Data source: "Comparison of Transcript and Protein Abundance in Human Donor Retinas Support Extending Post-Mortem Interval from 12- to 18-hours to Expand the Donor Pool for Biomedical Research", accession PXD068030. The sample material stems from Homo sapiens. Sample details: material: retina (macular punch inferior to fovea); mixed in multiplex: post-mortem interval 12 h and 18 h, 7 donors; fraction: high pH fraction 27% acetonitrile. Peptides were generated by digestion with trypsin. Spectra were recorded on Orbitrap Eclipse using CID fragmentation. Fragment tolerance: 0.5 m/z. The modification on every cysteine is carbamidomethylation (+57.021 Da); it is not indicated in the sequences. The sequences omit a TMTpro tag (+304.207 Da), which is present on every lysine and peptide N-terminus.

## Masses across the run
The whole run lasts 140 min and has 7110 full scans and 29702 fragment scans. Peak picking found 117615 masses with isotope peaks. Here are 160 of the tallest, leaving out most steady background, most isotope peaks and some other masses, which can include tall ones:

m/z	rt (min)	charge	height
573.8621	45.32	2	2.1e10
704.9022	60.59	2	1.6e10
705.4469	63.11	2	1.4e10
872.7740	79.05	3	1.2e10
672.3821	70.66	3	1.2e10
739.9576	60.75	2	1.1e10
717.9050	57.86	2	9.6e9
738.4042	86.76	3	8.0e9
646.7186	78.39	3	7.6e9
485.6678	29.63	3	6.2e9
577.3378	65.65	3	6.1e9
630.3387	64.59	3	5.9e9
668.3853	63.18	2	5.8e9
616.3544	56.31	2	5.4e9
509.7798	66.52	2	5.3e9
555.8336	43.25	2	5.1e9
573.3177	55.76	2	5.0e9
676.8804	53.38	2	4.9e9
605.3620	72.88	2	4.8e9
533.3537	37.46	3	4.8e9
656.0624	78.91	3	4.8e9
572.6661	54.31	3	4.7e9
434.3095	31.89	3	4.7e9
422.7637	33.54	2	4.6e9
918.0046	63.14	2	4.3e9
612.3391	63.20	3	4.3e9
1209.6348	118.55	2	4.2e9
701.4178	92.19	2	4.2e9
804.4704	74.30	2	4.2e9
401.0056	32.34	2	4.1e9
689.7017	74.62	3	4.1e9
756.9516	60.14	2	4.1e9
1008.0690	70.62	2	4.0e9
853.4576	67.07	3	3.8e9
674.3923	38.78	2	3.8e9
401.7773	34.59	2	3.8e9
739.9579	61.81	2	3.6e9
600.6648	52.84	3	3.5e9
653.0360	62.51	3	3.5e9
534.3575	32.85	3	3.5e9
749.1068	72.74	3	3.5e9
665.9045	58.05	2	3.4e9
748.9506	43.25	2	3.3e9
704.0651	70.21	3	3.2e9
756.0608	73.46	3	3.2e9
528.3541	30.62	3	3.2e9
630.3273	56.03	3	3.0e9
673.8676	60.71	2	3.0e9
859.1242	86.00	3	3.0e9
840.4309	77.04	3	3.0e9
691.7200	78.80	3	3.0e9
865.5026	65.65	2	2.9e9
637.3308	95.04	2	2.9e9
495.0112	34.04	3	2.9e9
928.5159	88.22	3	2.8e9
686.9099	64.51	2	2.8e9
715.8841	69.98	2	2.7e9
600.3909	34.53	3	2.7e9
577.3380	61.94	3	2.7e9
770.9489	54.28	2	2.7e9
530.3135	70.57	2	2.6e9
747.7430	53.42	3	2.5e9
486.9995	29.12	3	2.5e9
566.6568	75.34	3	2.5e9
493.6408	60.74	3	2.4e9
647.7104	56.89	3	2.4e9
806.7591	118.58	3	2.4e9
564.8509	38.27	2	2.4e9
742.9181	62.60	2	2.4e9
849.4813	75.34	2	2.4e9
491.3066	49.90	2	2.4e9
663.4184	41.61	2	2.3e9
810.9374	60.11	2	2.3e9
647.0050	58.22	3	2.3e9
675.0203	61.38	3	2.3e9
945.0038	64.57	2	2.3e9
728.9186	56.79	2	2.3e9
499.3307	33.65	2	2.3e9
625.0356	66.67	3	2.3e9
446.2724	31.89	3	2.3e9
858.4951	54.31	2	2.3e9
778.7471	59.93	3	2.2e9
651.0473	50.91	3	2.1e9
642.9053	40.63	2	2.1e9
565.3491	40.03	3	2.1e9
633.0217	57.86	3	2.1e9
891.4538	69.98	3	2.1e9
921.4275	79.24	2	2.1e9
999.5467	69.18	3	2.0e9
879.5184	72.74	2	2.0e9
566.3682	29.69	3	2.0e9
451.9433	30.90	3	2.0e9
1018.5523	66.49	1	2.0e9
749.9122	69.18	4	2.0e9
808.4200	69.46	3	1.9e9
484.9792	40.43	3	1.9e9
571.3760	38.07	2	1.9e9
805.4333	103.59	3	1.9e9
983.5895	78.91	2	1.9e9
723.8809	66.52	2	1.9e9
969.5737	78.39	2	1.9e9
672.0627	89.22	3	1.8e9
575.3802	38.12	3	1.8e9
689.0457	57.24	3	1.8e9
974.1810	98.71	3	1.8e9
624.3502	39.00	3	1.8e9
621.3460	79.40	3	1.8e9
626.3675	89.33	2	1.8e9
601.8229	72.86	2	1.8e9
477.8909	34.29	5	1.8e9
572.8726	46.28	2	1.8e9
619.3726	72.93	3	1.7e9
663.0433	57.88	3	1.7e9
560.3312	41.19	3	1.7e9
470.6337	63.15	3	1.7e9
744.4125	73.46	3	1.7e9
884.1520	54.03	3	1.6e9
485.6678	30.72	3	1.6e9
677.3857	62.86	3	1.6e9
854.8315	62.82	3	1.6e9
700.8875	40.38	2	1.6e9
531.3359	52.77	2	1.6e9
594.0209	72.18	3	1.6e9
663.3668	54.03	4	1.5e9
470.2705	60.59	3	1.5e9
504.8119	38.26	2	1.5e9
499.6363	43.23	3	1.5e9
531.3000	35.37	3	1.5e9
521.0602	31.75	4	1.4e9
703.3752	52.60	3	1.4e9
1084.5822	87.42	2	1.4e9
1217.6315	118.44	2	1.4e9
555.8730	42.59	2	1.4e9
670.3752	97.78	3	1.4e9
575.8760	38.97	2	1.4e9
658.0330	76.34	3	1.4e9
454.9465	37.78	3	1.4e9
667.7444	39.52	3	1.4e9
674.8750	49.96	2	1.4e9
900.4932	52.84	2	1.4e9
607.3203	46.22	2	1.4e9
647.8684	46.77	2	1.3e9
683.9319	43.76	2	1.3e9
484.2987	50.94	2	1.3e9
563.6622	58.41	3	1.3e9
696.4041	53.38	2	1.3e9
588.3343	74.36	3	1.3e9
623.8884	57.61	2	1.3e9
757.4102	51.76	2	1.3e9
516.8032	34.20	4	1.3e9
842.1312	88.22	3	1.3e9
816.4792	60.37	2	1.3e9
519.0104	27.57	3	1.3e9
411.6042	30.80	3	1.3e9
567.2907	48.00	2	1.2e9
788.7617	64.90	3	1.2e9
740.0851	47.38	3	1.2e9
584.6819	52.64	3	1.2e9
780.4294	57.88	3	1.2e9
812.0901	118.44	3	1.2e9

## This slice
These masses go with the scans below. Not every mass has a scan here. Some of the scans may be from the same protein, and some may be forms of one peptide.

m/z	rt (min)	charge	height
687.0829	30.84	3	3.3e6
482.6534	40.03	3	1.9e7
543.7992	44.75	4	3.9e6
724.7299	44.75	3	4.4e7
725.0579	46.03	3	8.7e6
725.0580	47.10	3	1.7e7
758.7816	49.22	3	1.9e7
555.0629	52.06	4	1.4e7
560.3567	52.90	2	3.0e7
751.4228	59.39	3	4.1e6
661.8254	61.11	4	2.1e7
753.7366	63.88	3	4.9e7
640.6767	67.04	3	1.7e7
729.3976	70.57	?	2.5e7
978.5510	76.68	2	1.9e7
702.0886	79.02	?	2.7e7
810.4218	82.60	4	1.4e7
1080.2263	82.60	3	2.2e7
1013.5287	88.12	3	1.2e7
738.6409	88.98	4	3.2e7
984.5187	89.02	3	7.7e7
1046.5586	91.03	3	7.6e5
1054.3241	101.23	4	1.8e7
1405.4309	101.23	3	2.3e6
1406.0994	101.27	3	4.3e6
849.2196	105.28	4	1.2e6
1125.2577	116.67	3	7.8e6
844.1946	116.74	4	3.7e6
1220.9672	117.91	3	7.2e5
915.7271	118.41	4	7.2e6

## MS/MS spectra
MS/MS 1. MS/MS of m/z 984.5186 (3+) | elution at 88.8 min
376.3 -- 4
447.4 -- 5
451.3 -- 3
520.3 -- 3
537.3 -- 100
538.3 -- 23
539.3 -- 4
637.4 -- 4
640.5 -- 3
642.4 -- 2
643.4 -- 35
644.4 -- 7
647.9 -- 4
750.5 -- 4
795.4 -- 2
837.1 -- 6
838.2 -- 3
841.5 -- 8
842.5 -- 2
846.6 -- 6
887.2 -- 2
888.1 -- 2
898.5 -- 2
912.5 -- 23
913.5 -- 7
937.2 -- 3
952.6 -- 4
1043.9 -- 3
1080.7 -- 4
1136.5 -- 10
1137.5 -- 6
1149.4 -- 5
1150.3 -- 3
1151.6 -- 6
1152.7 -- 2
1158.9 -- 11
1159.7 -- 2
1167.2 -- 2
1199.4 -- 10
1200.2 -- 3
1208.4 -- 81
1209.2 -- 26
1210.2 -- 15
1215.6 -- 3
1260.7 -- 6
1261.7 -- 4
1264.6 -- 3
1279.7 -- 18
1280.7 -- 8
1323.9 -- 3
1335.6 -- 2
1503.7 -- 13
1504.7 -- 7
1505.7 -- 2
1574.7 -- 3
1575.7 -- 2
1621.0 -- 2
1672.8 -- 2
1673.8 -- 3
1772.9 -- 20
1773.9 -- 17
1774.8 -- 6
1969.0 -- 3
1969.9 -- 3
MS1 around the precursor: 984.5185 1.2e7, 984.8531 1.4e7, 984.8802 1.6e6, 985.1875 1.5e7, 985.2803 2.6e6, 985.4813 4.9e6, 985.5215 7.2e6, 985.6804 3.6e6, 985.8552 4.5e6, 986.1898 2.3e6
Peptide call: AAPVPTAPAAGAPLMDFGNDFVPPAPR
Estimated confidence: high, 99%
Assignments:
537.3 y5
898.5 y8
1672.8 y15
837.1 y15++
376.3 b1
447.4 b2
643.4 b4
841.5 b6
912.5 b7
1080.7 b9
1151.6 b10
1279.7 b12
1621.0 b15
1158.9 b21++
1208.4 b22++
520.3 y5-NH3
1199.4 b22-H2O++ or y11-NH3
538.3 y5 iso1
644.4 b4 iso1
842.5 b6 iso1
913.5 b7 iso1
1152.7 b10 iso1
1280.7 b12 iso1
1673.8 y15 iso1

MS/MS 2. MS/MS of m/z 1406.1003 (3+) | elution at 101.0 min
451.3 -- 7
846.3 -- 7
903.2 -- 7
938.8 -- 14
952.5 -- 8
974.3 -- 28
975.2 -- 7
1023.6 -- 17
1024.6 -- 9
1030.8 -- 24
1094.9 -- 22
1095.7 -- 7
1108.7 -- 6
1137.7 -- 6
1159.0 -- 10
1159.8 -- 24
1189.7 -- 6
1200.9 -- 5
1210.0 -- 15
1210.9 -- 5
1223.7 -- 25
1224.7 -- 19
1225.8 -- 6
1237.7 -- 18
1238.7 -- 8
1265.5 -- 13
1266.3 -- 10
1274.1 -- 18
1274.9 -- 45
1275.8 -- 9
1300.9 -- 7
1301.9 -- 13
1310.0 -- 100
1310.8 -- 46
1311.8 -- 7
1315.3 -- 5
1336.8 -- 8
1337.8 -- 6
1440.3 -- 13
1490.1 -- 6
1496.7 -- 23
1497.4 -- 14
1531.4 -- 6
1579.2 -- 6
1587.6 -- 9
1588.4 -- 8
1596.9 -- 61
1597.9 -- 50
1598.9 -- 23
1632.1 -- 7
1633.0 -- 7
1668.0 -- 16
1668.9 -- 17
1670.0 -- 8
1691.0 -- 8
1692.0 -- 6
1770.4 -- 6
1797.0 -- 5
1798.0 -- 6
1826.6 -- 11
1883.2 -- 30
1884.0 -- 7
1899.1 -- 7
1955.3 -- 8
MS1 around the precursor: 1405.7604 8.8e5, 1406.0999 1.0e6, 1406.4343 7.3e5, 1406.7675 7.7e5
Peptide call: EEIKEPEN(+0.98)INAALQETEAPYISIACDLIK selected as M+1
Estimated confidence: low, 40%
Not ruled out: EEIKEPENINAALQETEAPYISIACDLIK selected as M+2 (very low, 25%); EEIKEPENIN(+0.98)AALQETEAPYISIACDLIK selected as M+1 (very low, 20%); something unlisted (very low, 15%)
Either deamidation, or the instrument picked a heavier isotope.
Assignments, taking the likeliest candidate:
451.3 y1
952.5 y5
1023.6 y6
1223.7 y8
1336.8 y9
1596.9 y11
1668.0 y12
1797.0 y13
1490.1 y24++
1108.7 b4
1237.7 b5
1692.0 b9
938.8 b11++
1159.8 b15++
1210.0 b16++
1274.9 b17++
1310.0 b18++
1440.3 b20++
1496.7 b21++
1826.6 b27++
1883.2 b28++
1531.4 b22-H2O++
1024.6 y6 iso1
1224.7 y8 iso1
1238.7 b5 iso1
1337.8 y9 iso1
1597.9 y11 iso1
1668.9 y12 iso1
1798.0 y13 iso1

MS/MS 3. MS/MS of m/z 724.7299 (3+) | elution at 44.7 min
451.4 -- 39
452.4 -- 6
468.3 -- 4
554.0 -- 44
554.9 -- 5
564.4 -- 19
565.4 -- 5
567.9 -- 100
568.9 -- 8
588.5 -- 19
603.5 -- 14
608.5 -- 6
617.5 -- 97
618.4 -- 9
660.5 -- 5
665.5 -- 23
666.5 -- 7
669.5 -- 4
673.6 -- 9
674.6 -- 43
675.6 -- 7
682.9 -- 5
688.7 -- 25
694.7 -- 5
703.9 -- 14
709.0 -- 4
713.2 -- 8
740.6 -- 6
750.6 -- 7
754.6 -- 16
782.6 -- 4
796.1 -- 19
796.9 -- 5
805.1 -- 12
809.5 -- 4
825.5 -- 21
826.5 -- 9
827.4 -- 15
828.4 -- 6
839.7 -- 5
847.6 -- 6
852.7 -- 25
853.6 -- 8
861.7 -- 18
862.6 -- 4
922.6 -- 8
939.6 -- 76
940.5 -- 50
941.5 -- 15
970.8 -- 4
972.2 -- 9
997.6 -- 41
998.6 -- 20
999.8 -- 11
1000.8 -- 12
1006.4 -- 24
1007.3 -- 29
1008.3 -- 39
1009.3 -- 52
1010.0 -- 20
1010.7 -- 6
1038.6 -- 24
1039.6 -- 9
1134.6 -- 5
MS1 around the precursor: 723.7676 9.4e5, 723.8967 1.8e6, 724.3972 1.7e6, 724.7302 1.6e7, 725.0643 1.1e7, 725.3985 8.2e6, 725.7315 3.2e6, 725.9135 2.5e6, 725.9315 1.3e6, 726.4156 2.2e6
Peptide call: YSNSALGHVNCTIK
Estimated confidence: high, 99%
Assignments:
451.4 y1
564.4 y2
665.5 y3
825.5 y4
939.6 y5
1038.6 y6
588.5 y7++
673.6 y9++
709.0 y10++
468.3 b1
669.5 b3
827.4 b5
997.6 b7
1134.6 b8
567.9 b8++
674.6 b10++
754.6 b11++
805.1 b12++
861.7 b13++
796.1 b12-H2O++
452.4 y1 iso1
565.4 y2 iso1
666.5 y3 iso1
826.5 y4 iso1
828.4 b5 iso1
998.6 b7 iso1
1039.6 y6 iso1

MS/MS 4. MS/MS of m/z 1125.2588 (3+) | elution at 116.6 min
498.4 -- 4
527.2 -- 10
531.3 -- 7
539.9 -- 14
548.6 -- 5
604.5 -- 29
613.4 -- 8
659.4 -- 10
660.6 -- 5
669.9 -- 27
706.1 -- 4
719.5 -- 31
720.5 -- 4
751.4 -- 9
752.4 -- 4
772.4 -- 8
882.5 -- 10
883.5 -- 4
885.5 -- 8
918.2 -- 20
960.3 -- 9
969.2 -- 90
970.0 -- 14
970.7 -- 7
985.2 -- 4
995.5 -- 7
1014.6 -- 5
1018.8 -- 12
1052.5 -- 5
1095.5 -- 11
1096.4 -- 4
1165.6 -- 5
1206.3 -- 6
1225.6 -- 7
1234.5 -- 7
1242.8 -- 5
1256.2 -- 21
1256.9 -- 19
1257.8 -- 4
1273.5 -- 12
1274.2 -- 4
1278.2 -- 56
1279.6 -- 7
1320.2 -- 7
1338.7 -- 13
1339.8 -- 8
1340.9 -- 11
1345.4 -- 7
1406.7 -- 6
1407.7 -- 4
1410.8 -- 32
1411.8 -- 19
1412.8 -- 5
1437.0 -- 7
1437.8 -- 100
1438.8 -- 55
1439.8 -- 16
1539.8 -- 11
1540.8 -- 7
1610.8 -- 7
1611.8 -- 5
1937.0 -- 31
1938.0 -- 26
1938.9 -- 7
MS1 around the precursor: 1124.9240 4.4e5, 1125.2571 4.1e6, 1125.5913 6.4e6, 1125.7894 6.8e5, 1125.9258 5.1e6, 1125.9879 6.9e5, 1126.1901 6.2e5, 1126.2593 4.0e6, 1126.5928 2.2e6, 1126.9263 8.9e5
Peptide call: VMSEMLTELVPTQAEPADLELLQELNR
Estimated confidence: high, 99%
Assignments:
531.3 y4
659.4 y5
772.4 y6
885.5 y7
1014.6 y8
1242.8 y10
1410.8 y12
706.1 y12++
1539.8 y13
1610.8 y14
1937.0 y17
969.2 y17++
1018.8 y18++
751.4 b4
882.5 b5
995.5 b6
1338.7 b9
669.9 b9++
1437.8 b10
719.5 b10++
918.2 b14++
960.3 y17-H2O++
604.5 b3-H2O or b8-H2O++
752.4 b4 iso1
883.5 b5 iso1
1339.8 b9 iso1
1411.8 y12 iso1
1438.8 b10 iso1
1540.8 y13 iso1
1611.8 y14 iso1
1938.0 y17 iso1

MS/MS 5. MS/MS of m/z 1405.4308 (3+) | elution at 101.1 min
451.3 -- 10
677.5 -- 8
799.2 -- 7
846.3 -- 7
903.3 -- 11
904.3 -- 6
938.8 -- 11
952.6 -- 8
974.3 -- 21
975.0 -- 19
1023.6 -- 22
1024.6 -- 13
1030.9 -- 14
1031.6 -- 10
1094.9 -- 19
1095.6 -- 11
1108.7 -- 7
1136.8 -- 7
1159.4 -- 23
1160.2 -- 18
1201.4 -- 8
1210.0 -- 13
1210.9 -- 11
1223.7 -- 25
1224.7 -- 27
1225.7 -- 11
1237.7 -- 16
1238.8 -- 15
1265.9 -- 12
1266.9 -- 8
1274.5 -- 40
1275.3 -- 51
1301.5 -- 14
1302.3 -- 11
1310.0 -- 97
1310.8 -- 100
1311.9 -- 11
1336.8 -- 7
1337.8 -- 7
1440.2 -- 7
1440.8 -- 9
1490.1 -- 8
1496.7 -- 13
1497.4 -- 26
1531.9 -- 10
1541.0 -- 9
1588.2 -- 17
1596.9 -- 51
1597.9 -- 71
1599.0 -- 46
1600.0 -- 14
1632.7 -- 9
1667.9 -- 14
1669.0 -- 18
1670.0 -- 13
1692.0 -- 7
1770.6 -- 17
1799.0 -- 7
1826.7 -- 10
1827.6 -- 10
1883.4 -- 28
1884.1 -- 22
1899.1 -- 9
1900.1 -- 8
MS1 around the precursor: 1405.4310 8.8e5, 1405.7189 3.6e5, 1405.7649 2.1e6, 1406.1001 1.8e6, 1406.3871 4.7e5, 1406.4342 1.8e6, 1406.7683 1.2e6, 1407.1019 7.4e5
Peptide call: EEIKEPENINAALQETEAPYISIACDLIK
Estimated confidence: high, 99%
Assignments:
451.3 y1
677.5 y3
952.6 y5
1023.6 y6
1136.8 y7
1223.7 y8
1336.8 y9
1596.9 y11
799.2 y11++
1667.9 y12
1440.8 y23++
1826.7 y27++
1108.7 b4
1237.7 b5
846.3 b9++
903.3 b10++
938.8 b11++
974.3 b12++
1030.9 b13++
1094.9 b14++
1159.4 b15++
1210.0 b16++
1274.5 b17++
1310.0 b18++
1496.7 b21++
1024.6 y6 iso1
1238.8 b5 iso1
1669.0 y12 iso1

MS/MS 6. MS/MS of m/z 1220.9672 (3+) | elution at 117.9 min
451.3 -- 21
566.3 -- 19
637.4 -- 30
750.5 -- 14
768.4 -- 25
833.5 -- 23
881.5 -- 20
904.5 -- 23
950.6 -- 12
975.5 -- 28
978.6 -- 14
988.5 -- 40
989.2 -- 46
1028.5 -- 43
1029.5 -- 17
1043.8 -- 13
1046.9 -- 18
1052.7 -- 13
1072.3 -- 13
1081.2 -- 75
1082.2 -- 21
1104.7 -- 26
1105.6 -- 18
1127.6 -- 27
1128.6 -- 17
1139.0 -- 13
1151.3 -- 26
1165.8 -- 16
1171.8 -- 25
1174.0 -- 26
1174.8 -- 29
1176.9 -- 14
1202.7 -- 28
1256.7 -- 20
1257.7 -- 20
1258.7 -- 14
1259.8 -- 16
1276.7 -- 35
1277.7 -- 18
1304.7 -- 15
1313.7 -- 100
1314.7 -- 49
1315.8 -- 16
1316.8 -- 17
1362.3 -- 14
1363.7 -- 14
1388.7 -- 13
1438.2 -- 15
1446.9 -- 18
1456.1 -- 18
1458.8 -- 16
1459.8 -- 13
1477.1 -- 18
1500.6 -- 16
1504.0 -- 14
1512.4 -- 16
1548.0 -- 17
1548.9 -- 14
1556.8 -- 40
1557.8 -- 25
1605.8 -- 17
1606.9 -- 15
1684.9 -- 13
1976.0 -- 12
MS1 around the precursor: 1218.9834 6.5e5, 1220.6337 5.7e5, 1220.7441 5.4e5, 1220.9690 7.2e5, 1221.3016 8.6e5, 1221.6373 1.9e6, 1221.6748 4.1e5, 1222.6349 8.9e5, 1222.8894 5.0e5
Peptide call: STNLLAAETASLEEQLQGWGEVM(+15.99)LMADK selected as M+1
Estimated confidence: high, 99%
Assignments:
451.3 y1
566.3 y2
637.4 y3
768.4 y4
881.5 y5
1028.5 y6
1127.6 y7
1256.7 y8
1313.7 y9
1556.8 y11
1684.9 y12
833.5 b5
904.5 b6
975.5 b7
1104.7 b8
1276.7 b10
1363.7 b11
1605.8 b13
1976.0 b16
988.5 b16++
1052.7 b17++
1081.2 b18++
1174.0 b19++
1202.7 b20++
1316.8 b22++
1446.9 b24++
1512.4 b25++
1548.0 b26++
1458.8 b12-H2O
1043.8 b17-H2O++
1029.5 y6 iso1
1105.6 b8 iso1
1128.6 y7 iso1
1277.7 b10 iso1
1314.7 y9 iso1
1557.8 y11 iso1
1606.9 b13 iso1

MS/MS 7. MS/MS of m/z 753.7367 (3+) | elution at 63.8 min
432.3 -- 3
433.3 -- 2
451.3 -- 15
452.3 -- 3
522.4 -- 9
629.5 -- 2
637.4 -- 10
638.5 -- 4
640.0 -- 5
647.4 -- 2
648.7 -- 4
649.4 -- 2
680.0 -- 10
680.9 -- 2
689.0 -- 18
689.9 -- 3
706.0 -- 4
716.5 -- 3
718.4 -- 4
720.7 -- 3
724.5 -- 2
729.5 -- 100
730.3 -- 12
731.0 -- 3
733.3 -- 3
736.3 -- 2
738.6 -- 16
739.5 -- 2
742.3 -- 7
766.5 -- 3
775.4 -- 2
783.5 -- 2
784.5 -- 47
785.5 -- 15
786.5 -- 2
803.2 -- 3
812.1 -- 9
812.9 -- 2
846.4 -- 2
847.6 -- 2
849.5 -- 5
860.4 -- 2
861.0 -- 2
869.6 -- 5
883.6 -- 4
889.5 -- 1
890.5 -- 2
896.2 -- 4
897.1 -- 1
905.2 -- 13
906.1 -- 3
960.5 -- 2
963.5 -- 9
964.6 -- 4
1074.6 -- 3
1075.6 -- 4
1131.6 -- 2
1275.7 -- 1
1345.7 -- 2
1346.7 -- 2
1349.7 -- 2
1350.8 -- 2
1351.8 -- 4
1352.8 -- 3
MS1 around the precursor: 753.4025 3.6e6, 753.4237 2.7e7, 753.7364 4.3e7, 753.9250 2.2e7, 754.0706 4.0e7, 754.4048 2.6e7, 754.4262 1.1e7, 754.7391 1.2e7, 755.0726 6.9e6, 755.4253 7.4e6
Peptide call: unknown

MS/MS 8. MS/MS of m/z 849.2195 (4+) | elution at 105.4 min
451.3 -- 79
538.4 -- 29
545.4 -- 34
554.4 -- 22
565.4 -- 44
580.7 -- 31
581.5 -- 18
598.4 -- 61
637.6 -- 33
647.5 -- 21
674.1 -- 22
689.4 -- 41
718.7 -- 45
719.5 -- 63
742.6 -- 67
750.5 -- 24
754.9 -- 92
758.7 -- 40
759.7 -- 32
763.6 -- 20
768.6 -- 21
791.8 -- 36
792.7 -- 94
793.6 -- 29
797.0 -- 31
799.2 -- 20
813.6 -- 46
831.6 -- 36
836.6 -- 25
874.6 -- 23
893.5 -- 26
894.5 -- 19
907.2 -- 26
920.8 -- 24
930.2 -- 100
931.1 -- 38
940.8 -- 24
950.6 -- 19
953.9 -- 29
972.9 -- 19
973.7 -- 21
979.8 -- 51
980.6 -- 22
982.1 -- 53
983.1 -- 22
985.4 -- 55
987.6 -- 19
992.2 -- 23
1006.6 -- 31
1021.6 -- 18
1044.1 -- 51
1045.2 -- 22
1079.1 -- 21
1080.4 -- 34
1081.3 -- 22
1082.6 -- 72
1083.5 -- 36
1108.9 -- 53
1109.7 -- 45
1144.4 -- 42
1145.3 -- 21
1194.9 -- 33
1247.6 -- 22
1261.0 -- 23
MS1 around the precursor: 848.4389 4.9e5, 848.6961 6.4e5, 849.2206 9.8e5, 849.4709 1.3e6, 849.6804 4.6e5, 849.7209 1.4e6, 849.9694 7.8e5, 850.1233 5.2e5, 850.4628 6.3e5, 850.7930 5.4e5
Peptide call: AAELFGLTAEEVYLVHDELDKPLGR
Estimated confidence: high, 99%
Assignments:
874.6 y5
674.1 y9++
742.6 y10++
930.2 y13++
979.8 y14++
1044.1 y15++
1108.9 y16++
1144.4 y17++
1194.9 y18++
797.0 y18+++
689.4 b4
836.6 b5
893.5 b6
1006.6 b7
768.6 b12++
1261.0 b20++

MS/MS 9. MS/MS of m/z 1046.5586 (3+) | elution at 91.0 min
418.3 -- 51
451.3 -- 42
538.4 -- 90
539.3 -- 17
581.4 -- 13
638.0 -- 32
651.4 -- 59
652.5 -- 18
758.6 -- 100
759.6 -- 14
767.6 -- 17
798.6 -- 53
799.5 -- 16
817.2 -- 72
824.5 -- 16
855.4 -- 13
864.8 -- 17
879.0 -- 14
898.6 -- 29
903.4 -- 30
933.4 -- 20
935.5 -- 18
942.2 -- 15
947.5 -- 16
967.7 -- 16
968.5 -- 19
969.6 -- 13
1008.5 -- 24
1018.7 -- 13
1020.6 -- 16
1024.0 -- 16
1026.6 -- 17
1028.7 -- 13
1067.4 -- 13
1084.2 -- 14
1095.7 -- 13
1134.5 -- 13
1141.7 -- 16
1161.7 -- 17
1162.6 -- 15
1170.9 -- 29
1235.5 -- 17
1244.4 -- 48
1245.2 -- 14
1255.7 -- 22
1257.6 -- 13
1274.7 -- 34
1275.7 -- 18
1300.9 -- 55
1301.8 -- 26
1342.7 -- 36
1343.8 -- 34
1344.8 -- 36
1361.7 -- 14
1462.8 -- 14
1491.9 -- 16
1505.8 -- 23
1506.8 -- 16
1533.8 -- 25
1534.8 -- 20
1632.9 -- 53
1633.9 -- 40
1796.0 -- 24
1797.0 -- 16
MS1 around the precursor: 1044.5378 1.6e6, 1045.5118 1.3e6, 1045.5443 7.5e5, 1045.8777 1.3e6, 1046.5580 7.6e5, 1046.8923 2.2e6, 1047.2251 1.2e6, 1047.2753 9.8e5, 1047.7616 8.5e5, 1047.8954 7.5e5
Peptide call: IPLQM(+15.99)EELSTAVYSNDDLFISK
Estimated confidence: high, 99%
Assignments:
451.3 y1
538.4 y2
651.4 y3
798.6 y4
1026.6 y6
1141.7 y7
1255.7 y8
1342.7 y9
1505.8 y10
418.3 b1
581.4 b7++
1274.7 b8
638.0 b8++
1361.7 b9
1462.8 b10
1533.8 b11
767.6 b11++
1632.9 b12
817.2 b12++
1796.0 b13
898.6 b13++
942.2 b14++
1170.9 b18++
1244.4 b19++
1300.9 b20++
1257.6 b8-NH3
758.6 b11-H2O++
1161.7 b7 or b18-H2O++
539.3 y2 iso1
652.5 y3 iso1
799.5 y4 iso1
1275.7 b8 iso1
1343.8 y9 iso1
1506.8 y10 iso1
1534.8 b11 iso1
1633.9 b12 iso1
1797.0 b13 iso1

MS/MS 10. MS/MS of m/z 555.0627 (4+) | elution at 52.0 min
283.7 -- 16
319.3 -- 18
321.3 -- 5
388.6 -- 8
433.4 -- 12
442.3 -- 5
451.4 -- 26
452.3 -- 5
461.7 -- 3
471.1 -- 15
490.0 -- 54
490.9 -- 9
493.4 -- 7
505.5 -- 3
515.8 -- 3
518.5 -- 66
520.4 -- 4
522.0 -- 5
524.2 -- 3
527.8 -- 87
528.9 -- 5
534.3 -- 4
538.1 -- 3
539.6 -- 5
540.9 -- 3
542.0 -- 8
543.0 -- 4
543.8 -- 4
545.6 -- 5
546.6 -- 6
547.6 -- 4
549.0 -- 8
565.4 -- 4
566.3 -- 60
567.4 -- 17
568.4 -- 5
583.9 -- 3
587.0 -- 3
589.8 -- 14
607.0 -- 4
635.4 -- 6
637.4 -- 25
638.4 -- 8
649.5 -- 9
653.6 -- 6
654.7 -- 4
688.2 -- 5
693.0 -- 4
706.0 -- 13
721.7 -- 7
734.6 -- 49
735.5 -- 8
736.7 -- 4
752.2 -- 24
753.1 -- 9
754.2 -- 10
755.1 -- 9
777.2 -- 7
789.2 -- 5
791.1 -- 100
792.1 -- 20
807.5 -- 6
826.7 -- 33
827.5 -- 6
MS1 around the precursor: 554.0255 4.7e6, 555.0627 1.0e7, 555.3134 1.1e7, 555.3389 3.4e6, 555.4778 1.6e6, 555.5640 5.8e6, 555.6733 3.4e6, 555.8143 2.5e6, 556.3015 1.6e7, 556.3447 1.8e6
Peptide call: HQAQIDHYLGLAN(+0.98)K
Estimated confidence: high, 99%
Assignments:
451.4 y1
566.3 y2
283.7 y2++
637.4 y3
319.3 y3++
807.5 y5
442.3 b1
649.5 b8++
706.0 b9++
471.1 b9+++
734.6 b10++
490.0 b10+++
791.1 b11++
527.8 b11+++
826.7 b12++
589.8 b13+++
433.4 y1-H2O or b8+++
452.3 y1 iso1
567.4 y2 iso1
638.4 y3 iso1

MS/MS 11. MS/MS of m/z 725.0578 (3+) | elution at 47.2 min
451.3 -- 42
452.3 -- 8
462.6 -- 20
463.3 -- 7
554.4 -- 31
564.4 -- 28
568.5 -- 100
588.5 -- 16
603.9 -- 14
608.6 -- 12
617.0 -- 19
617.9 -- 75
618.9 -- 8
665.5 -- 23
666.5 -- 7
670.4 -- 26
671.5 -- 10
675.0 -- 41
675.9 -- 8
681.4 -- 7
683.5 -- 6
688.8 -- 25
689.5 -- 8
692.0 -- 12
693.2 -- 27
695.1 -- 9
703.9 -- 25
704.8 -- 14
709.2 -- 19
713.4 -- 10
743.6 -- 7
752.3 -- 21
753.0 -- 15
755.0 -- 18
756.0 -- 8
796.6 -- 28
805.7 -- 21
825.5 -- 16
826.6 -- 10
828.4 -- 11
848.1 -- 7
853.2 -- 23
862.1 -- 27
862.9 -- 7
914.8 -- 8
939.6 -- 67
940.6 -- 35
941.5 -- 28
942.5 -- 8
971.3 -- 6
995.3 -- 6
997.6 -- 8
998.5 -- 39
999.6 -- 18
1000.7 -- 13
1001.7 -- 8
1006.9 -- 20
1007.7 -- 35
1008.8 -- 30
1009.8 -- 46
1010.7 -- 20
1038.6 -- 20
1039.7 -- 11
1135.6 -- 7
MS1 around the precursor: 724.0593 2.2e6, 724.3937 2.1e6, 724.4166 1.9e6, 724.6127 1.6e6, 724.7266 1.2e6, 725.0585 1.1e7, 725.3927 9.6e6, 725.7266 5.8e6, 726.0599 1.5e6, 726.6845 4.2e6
Against scan 3, this peptide measures about 0.98 Da heavier. The peaks in common include scan 3's y1, y2, y3, y4, y5, y6, y7++ and y10++.
Peptide call: YSN(+0.98)SALGHVNCTIK
Estimated confidence: fairly high, 95%
Assignments:
451.3 y1
564.4 y2
665.5 y3
825.5 y4
939.6 y5
1038.6 y6
588.5 y7++
617.0 y8++
709.2 y10++
670.4 b3
828.4 b5
998.5 b7
1135.6 b8
568.5 b8++
617.9 b9++
675.0 b10++
755.0 b11++
805.7 b12++
862.1 b13++
743.6 y11-H2O++
452.3 y1 iso1
666.5 y3 iso1
671.5 b3 iso1
826.6 y4 iso1
940.6 y5 iso1
999.6 b7 iso1
1039.7 y6 iso1

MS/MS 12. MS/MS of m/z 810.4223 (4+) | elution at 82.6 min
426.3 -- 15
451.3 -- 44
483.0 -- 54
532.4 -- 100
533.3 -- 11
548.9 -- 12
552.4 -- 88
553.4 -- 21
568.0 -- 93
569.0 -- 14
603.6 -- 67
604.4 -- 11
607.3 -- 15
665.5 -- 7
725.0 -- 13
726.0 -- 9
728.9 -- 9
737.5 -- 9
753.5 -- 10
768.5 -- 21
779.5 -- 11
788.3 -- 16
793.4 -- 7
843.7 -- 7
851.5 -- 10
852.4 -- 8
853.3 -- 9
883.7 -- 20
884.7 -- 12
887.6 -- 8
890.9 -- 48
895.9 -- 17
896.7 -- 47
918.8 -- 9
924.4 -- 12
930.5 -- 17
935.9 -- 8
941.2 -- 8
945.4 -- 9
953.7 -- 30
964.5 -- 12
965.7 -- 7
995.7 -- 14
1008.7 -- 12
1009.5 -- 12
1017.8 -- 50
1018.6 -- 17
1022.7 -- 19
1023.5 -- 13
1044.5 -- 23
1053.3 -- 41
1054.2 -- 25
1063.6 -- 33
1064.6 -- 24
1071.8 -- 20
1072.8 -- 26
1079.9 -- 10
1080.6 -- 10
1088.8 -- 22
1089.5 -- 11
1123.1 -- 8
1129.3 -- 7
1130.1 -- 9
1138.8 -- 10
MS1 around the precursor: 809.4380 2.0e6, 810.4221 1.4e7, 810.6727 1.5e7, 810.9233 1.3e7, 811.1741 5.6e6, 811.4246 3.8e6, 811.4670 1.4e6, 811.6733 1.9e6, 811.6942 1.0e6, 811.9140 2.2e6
Peptide call: TSNPFLVAAQDSETDYVTTDNLTK
Estimated confidence: high, 99%
Assignments:
451.3 y1
552.4 y2
665.5 y3
779.5 y4
995.7 y6
953.7 y14++
1017.8 y15++
1053.3 y16++
1088.8 y17++
607.3 b3
851.5 b5
964.5 b6
483.0 b6++
1063.6 b7
568.0 b8++
603.6 b9++
768.5 b12++
883.7 b14++
941.2 b15++
1022.7 b16++
1129.3 y18-H2O++
553.4 y2 iso1
965.7 b6 iso1
1064.6 b7 iso1

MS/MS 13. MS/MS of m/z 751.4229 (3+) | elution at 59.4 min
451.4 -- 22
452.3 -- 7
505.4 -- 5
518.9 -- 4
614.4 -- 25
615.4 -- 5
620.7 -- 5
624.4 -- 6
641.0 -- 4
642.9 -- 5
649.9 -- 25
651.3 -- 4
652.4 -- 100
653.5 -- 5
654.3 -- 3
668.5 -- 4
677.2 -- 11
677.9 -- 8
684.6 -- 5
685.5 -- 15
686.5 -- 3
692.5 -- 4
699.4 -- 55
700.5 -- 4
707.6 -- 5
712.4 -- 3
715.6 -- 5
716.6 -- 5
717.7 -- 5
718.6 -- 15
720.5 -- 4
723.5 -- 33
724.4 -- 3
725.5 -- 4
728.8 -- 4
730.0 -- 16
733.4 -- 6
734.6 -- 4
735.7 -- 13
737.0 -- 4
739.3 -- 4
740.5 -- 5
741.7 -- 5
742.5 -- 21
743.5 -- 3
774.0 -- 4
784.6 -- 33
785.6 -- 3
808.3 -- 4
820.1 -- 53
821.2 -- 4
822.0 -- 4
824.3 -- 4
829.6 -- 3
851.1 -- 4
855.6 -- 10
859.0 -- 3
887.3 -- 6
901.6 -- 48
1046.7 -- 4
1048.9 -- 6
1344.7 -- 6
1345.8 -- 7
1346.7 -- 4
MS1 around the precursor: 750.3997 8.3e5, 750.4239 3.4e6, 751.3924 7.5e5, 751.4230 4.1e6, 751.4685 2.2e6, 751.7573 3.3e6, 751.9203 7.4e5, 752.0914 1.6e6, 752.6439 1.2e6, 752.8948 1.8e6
Peptide call: HAQNVTVDEVIGAYK
Estimated confidence: high, 98%
Assignments:
451.4 y1
614.4 y2
685.5 y3
742.5 y4
855.6 y5
699.4 b10++
784.6 b12++
820.1 b13++
901.6 b14++
725.5 y4-NH3
624.4 b3-NH3
452.3 y1 iso1
615.4 y2 iso1
686.5 y3 iso1
743.5 y4 iso1

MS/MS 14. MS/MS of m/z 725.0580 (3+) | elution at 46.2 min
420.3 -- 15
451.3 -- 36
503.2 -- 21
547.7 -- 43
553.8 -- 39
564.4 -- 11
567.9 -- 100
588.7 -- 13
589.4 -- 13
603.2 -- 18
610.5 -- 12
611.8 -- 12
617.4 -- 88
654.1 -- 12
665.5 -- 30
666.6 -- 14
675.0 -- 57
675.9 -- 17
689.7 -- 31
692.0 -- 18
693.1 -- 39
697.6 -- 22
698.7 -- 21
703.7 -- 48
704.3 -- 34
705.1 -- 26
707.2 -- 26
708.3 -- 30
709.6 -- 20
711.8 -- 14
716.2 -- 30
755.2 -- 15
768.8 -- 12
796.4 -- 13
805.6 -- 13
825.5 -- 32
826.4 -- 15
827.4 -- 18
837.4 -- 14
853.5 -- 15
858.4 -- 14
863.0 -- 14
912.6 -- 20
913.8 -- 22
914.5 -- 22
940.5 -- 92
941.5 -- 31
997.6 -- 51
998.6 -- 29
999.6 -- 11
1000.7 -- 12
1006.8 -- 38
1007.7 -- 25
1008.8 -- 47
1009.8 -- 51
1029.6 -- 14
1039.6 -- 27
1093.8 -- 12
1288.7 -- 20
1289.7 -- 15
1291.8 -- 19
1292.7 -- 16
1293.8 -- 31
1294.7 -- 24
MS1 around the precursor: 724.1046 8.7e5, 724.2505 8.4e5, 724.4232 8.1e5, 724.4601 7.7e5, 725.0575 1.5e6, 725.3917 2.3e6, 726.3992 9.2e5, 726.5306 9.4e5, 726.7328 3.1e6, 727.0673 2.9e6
The same precursor as scan 11. A modification may sit on another residue here, which would move the fragments between the two sites. The peaks in common include scan 11's b11++, b12++, y1, y2, y3, y4, y7++ and y10++.
Peptide call: YSNSALGHVN(+0.98)CTIK
Estimated confidence: high, 98%
Assignments:
451.3 y1
564.4 y2
665.5 y3
825.5 y4
1039.6 y6
588.7 y7++
709.6 y10++
827.4 b5
997.6 b7
567.9 b8++
675.0 b10++
755.2 b11++
805.6 b12++
796.4 b12-H2O++
912.6 a6
617.4 y8++ or b9++
940.5 y5 or b6
666.6 y3 iso1
826.4 y4 iso1
998.6 b7 iso1

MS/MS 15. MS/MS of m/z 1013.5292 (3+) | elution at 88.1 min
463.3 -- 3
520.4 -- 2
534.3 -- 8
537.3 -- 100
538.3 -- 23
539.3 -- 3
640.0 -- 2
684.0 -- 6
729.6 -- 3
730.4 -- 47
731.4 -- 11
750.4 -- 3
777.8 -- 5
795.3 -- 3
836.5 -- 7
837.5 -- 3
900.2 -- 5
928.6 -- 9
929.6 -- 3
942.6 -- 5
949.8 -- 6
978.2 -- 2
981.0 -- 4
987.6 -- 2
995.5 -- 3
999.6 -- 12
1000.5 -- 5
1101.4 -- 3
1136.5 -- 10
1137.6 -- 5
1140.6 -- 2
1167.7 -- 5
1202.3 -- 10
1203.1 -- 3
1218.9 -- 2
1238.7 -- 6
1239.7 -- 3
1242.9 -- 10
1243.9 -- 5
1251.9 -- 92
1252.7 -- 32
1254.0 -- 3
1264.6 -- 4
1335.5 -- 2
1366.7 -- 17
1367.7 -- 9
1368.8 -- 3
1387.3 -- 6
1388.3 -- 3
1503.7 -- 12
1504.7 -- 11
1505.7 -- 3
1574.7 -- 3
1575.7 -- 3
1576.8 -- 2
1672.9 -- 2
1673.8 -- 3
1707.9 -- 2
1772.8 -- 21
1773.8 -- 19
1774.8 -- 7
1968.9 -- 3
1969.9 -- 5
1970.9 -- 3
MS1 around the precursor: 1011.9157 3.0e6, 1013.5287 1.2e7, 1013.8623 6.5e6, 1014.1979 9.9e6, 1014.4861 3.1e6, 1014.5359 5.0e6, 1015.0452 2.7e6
Against scan 1, this peptide measures about 87.03 Da heavier. Recurring here: scan 1's y5 and y15. Shifted by that mass: that scan's b1 to 463.3 (b2 here), b2 to 534.3 (b3 here), b4 to 730.4 (b5 here), b6 to 928.6 (b7 here), b7 to 999.6 (b8 here).
Peptide call: SAAPVPTAPAAGAPLMDFGNDFVPPAPR
Estimated confidence: fairly high, 90%
Assignments:
537.3 y5
1575.7 y14
1672.9 y15
463.3 b2
534.3 b3
730.4 b5
928.6 b7
999.6 b8
1167.7 b10
1238.7 b11
1366.7 b13
1707.9 b16
1202.3 b22++
1251.9 b23++
995.5 y9-NH3
1242.9 b23-H2O++
538.3 y5 iso1
731.4 b5 iso1
929.6 b7 iso1
1000.5 b8 iso1
1239.7 b11 iso1
1367.7 b13 iso1
1673.8 y15 iso1

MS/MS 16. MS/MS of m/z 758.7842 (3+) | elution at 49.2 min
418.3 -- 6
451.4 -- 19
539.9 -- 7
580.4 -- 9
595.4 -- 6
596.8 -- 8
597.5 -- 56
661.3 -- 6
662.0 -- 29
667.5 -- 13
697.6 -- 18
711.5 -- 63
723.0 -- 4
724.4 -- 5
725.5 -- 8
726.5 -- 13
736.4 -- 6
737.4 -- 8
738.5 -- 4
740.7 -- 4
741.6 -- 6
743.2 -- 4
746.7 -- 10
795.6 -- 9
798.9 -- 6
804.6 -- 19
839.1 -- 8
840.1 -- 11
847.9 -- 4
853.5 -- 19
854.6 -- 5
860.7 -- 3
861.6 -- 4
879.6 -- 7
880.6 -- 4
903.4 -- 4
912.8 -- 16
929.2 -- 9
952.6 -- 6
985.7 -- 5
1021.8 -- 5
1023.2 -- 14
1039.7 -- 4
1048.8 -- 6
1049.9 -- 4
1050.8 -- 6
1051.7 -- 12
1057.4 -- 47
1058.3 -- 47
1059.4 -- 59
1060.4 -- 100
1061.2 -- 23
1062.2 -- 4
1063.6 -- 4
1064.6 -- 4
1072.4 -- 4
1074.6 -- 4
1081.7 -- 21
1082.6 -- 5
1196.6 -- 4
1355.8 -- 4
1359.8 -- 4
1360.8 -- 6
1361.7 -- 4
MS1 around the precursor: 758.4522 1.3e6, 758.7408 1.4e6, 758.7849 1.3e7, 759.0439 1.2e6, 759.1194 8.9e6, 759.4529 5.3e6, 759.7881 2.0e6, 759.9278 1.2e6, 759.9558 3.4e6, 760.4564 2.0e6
Peptide call: LVKEDEVVSSEK
Estimated confidence: high, 99%
Assignments:
451.4 y1
580.4 y2
667.5 y3
853.5 y5
952.6 y6
1081.7 y7
1196.6 y8
879.6 y10++
929.2 y11++
418.3 b1
539.9 b4++
597.5 b5++
662.0 b6++
711.5 b7++
804.6 b9++
912.8 b11++
736.4 y4-H2O
737.4 y4-NH3
1063.6 y7-H2O
795.6 b9-H2O++
1050.8 a4
738.5 y4-NH3 iso1
854.6 y5 iso1
1082.6 y7 iso1

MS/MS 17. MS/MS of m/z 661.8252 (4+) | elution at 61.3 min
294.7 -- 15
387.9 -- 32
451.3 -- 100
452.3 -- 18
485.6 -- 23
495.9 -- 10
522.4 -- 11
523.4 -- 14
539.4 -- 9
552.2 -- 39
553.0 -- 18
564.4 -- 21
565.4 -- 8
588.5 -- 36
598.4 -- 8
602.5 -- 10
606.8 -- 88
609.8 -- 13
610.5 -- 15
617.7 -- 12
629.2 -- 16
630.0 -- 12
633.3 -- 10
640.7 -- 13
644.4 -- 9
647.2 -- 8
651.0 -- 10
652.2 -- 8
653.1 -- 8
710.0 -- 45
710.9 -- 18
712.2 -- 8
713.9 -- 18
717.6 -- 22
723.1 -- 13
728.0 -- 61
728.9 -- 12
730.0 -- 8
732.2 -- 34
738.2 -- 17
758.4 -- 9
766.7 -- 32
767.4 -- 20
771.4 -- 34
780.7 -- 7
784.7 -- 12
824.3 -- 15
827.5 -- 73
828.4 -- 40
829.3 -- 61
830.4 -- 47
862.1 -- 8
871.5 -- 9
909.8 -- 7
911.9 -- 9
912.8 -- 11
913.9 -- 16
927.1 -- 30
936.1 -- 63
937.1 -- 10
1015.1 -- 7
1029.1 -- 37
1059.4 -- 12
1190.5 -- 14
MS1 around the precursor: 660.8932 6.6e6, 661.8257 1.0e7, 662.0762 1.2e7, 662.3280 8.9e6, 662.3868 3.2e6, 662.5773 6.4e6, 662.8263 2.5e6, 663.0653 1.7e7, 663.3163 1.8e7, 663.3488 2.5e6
Peptide call: SCCDYSLHVDISEWHK
Estimated confidence: high, 99%
Assignments:
451.3 y1
588.5 y2
294.7 y2++
387.9 y3++
609.8 y7++
728.0 y9++
784.7 y10++
909.8 y12++
606.8 y12+++
552.2 b2
712.2 b3
1190.5 b7
713.9 b9++
771.4 b10++
871.5 b12++
936.1 b13++
1029.1 b14++
732.2 b15+++
1059.4 b6-H2O
927.1 b13-H2O++
495.9 y5++ or b5++
452.3 y1 iso1
553.0 b2 iso1

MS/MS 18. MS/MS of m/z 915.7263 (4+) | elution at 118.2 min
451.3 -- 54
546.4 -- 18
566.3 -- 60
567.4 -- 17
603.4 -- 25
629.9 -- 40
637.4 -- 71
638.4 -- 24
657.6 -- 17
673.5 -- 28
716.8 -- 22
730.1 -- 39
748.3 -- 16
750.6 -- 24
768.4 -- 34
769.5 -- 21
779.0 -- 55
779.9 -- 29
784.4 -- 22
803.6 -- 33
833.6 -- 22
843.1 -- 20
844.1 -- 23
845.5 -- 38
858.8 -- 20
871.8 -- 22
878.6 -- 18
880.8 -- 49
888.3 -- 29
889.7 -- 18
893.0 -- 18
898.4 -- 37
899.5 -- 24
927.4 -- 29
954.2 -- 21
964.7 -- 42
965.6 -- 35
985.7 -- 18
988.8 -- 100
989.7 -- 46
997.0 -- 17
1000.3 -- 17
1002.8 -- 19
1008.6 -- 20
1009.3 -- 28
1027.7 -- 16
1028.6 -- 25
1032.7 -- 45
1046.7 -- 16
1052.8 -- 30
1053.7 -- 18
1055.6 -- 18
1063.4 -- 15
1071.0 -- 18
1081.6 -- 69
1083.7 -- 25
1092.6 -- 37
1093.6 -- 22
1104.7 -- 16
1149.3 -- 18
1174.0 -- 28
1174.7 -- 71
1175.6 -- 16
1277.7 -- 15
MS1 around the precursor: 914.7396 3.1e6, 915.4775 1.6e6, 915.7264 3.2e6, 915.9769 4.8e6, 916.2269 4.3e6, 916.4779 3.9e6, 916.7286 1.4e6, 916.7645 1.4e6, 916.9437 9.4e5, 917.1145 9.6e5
Peptide call: STNLLAAETASLEEQLQGWGEVM(+15.99)LMADK
Estimated confidence: low, 50%
Not ruled out: STNLLAAETASLEEQLQGWGEVMLM(+15.99)ADK (low, 45%)
The fragments leave the site open.
Assignments, taking the likeliest candidate:
451.3 y1
566.3 y2
637.4 y3
768.4 y4
1028.6 y6
657.6 y9++
779.0 y11++
843.1 y12++
1092.6 y16++
1149.3 y17++
833.6 b5
1104.7 b8
988.8 b16++
1052.8 b17++
1174.0 b19++
567.4 y2 iso1
638.4 y3 iso1
769.5 y4 iso1

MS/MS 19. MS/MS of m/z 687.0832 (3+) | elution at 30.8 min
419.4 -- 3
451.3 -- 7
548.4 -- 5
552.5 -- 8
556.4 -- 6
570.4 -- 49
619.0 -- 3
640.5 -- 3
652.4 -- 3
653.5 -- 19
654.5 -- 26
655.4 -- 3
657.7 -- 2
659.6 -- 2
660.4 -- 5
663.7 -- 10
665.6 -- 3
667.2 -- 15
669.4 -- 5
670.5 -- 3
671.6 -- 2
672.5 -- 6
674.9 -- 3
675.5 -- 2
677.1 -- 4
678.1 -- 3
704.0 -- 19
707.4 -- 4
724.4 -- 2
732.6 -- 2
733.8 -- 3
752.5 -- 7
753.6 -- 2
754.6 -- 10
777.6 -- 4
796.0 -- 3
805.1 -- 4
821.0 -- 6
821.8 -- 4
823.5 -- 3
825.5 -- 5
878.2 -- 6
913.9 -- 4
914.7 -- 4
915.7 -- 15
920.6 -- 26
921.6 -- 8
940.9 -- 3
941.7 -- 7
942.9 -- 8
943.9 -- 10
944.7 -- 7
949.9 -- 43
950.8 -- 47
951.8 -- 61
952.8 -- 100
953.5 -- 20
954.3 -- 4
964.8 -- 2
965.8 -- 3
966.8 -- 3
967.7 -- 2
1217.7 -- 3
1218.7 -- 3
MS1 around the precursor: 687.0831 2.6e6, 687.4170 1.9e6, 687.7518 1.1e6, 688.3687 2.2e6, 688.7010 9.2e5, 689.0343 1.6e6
Peptide call: NSSNKPAVTTK
Estimated confidence: high, 99%
Assignments:
451.3 y1
552.5 y2
653.5 y3
752.5 y4
823.5 y5
920.6 y6
677.1 y7++
777.6 y9++
821.0 y10++
419.4 b1
707.4 b4
570.4 b5++
619.0 b6++
654.5 b7++
704.0 b8++
754.6 b9++
805.1 b10++
753.6 y4 iso1
921.6 y6 iso1

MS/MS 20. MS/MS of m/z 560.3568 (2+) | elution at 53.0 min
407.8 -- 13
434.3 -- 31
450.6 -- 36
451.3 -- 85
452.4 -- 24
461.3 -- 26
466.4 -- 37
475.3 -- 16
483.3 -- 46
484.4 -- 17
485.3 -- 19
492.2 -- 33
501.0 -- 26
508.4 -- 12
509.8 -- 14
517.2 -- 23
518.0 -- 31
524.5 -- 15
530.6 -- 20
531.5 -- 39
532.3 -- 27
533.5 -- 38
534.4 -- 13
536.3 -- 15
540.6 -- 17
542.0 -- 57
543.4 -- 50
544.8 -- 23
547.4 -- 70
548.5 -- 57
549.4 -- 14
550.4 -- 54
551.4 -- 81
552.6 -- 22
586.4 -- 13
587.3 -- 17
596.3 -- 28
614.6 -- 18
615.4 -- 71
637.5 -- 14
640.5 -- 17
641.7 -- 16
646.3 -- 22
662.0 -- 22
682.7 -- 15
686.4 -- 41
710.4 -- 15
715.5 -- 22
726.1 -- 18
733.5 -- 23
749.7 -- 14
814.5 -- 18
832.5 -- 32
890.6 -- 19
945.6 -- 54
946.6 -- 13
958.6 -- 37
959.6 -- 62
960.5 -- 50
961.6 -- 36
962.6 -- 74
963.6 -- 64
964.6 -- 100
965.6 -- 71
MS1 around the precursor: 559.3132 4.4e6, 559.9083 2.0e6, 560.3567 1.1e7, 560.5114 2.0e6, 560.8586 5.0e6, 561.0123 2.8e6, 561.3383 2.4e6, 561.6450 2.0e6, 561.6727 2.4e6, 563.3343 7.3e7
Peptide call: EVLSVIR
Estimated confidence: fairly high, 85%
Not ruled out: something unlisted (very low, 15%)
Assignments:
587.3 y5
686.4 y6
434.3 b1
533.5 b2
646.3 b3
733.5 b4
832.5 b5
945.6 b6
715.5 b4-H2O
814.5 b5-H2O
551.4 precursor-H2O++
534.4 b2 iso1
946.6 b6 iso1

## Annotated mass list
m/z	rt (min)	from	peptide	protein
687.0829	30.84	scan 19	NSSNKPAVTTK	NOLC1
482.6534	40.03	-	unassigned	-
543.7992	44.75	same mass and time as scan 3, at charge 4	YSNSALGHVNCTIK	RTN4
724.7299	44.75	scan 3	YSNSALGHVNCTIK	RTN4
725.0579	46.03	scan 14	YSNSALGHVN(+0.98)CTIK	RTN4
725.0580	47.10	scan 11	YSN(+0.98)SALGHVNCTIK	RTN4
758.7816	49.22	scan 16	LVKEDEVVSSEK	RTN4
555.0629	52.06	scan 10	HQAQIDHYLGLAN(+0.98)K	RTN4
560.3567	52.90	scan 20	EVLSVIR	DPYSL2 (or a close relative)
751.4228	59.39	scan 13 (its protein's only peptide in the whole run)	HAQNVTVDEVIGAYK	PPP1R37 (rests on one peptide)
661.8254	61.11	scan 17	SCCDYSLHVDISEWHK	DPYSL2
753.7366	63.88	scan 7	unassigned	-
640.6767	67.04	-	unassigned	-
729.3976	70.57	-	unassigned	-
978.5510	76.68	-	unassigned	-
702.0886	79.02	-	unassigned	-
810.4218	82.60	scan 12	TSNPFLVAAQDSETDYVTTDNLTK	RTN4
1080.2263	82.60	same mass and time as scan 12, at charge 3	TSNPFLVAAQDSETDYVTTDNLTK	RTN4
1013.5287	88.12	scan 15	SAAPVPTAPAAGAPLMDFGNDFVPPAPR	RTN4
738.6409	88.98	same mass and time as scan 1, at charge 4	AAPVPTAPAAGAPLMDFGNDFVPPAPR	RTN4
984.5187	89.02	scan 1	AAPVPTAPAAGAPLMDFGNDFVPPAPR	RTN4
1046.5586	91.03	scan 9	IPLQM(+15.99)EELSTAVYSNDDLFISK	RTN4
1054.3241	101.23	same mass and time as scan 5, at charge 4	EEIKEPENINAALQETEAPYISIACDLIK	RTN4
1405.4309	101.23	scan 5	EEIKEPENINAALQETEAPYISIACDLIK	RTN4
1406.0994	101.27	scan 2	EEIKEPEN(+0.98)INAALQETEAPYISIACDLIK selected as M+1 (uncertain)	RTN4
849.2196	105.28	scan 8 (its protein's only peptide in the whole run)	AAELFGLTAEEVYLVHDELDKPLGR	PTRH1 (rests on one peptide)
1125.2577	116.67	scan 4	VMSEMLTELVPTQAEPADLELLQELNR	TOM1
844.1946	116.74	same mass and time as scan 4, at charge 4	VMSEMLTELVPTQAEPADLELLQELNR	TOM1
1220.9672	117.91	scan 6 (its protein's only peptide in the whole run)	STNLLAAETASLEEQLQGWGEVM(+15.99)LMADK selected as M+1	ARL6IP1 (rests on one peptide)
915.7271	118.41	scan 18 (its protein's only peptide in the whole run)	STNLLAAETASLEEQLQGWGEVM(+15.99)LMADK (site uncertain)	ARL6IP1 (rests on one peptide)

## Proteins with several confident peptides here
- Scans 1, 2, 3, 5, 9, 10, 11, 12, 14, 15 and 16: 8 peptides of Reticulon-4 (RTN4, Q9NQC3). These scans cover residues 64-91, 353-364, 514-537, 675-703, 828-849, 1091-1104 and 1158-1171 of its 1192 residues.
- Scans 17 and 20: 2 peptides of Dihydropyrimidinase-related protein 2 (DPYSL2, Q16555). These scans cover residues 131-146 and 183-189 of its 572 residues. 1 of the peptides could also come from a close relative.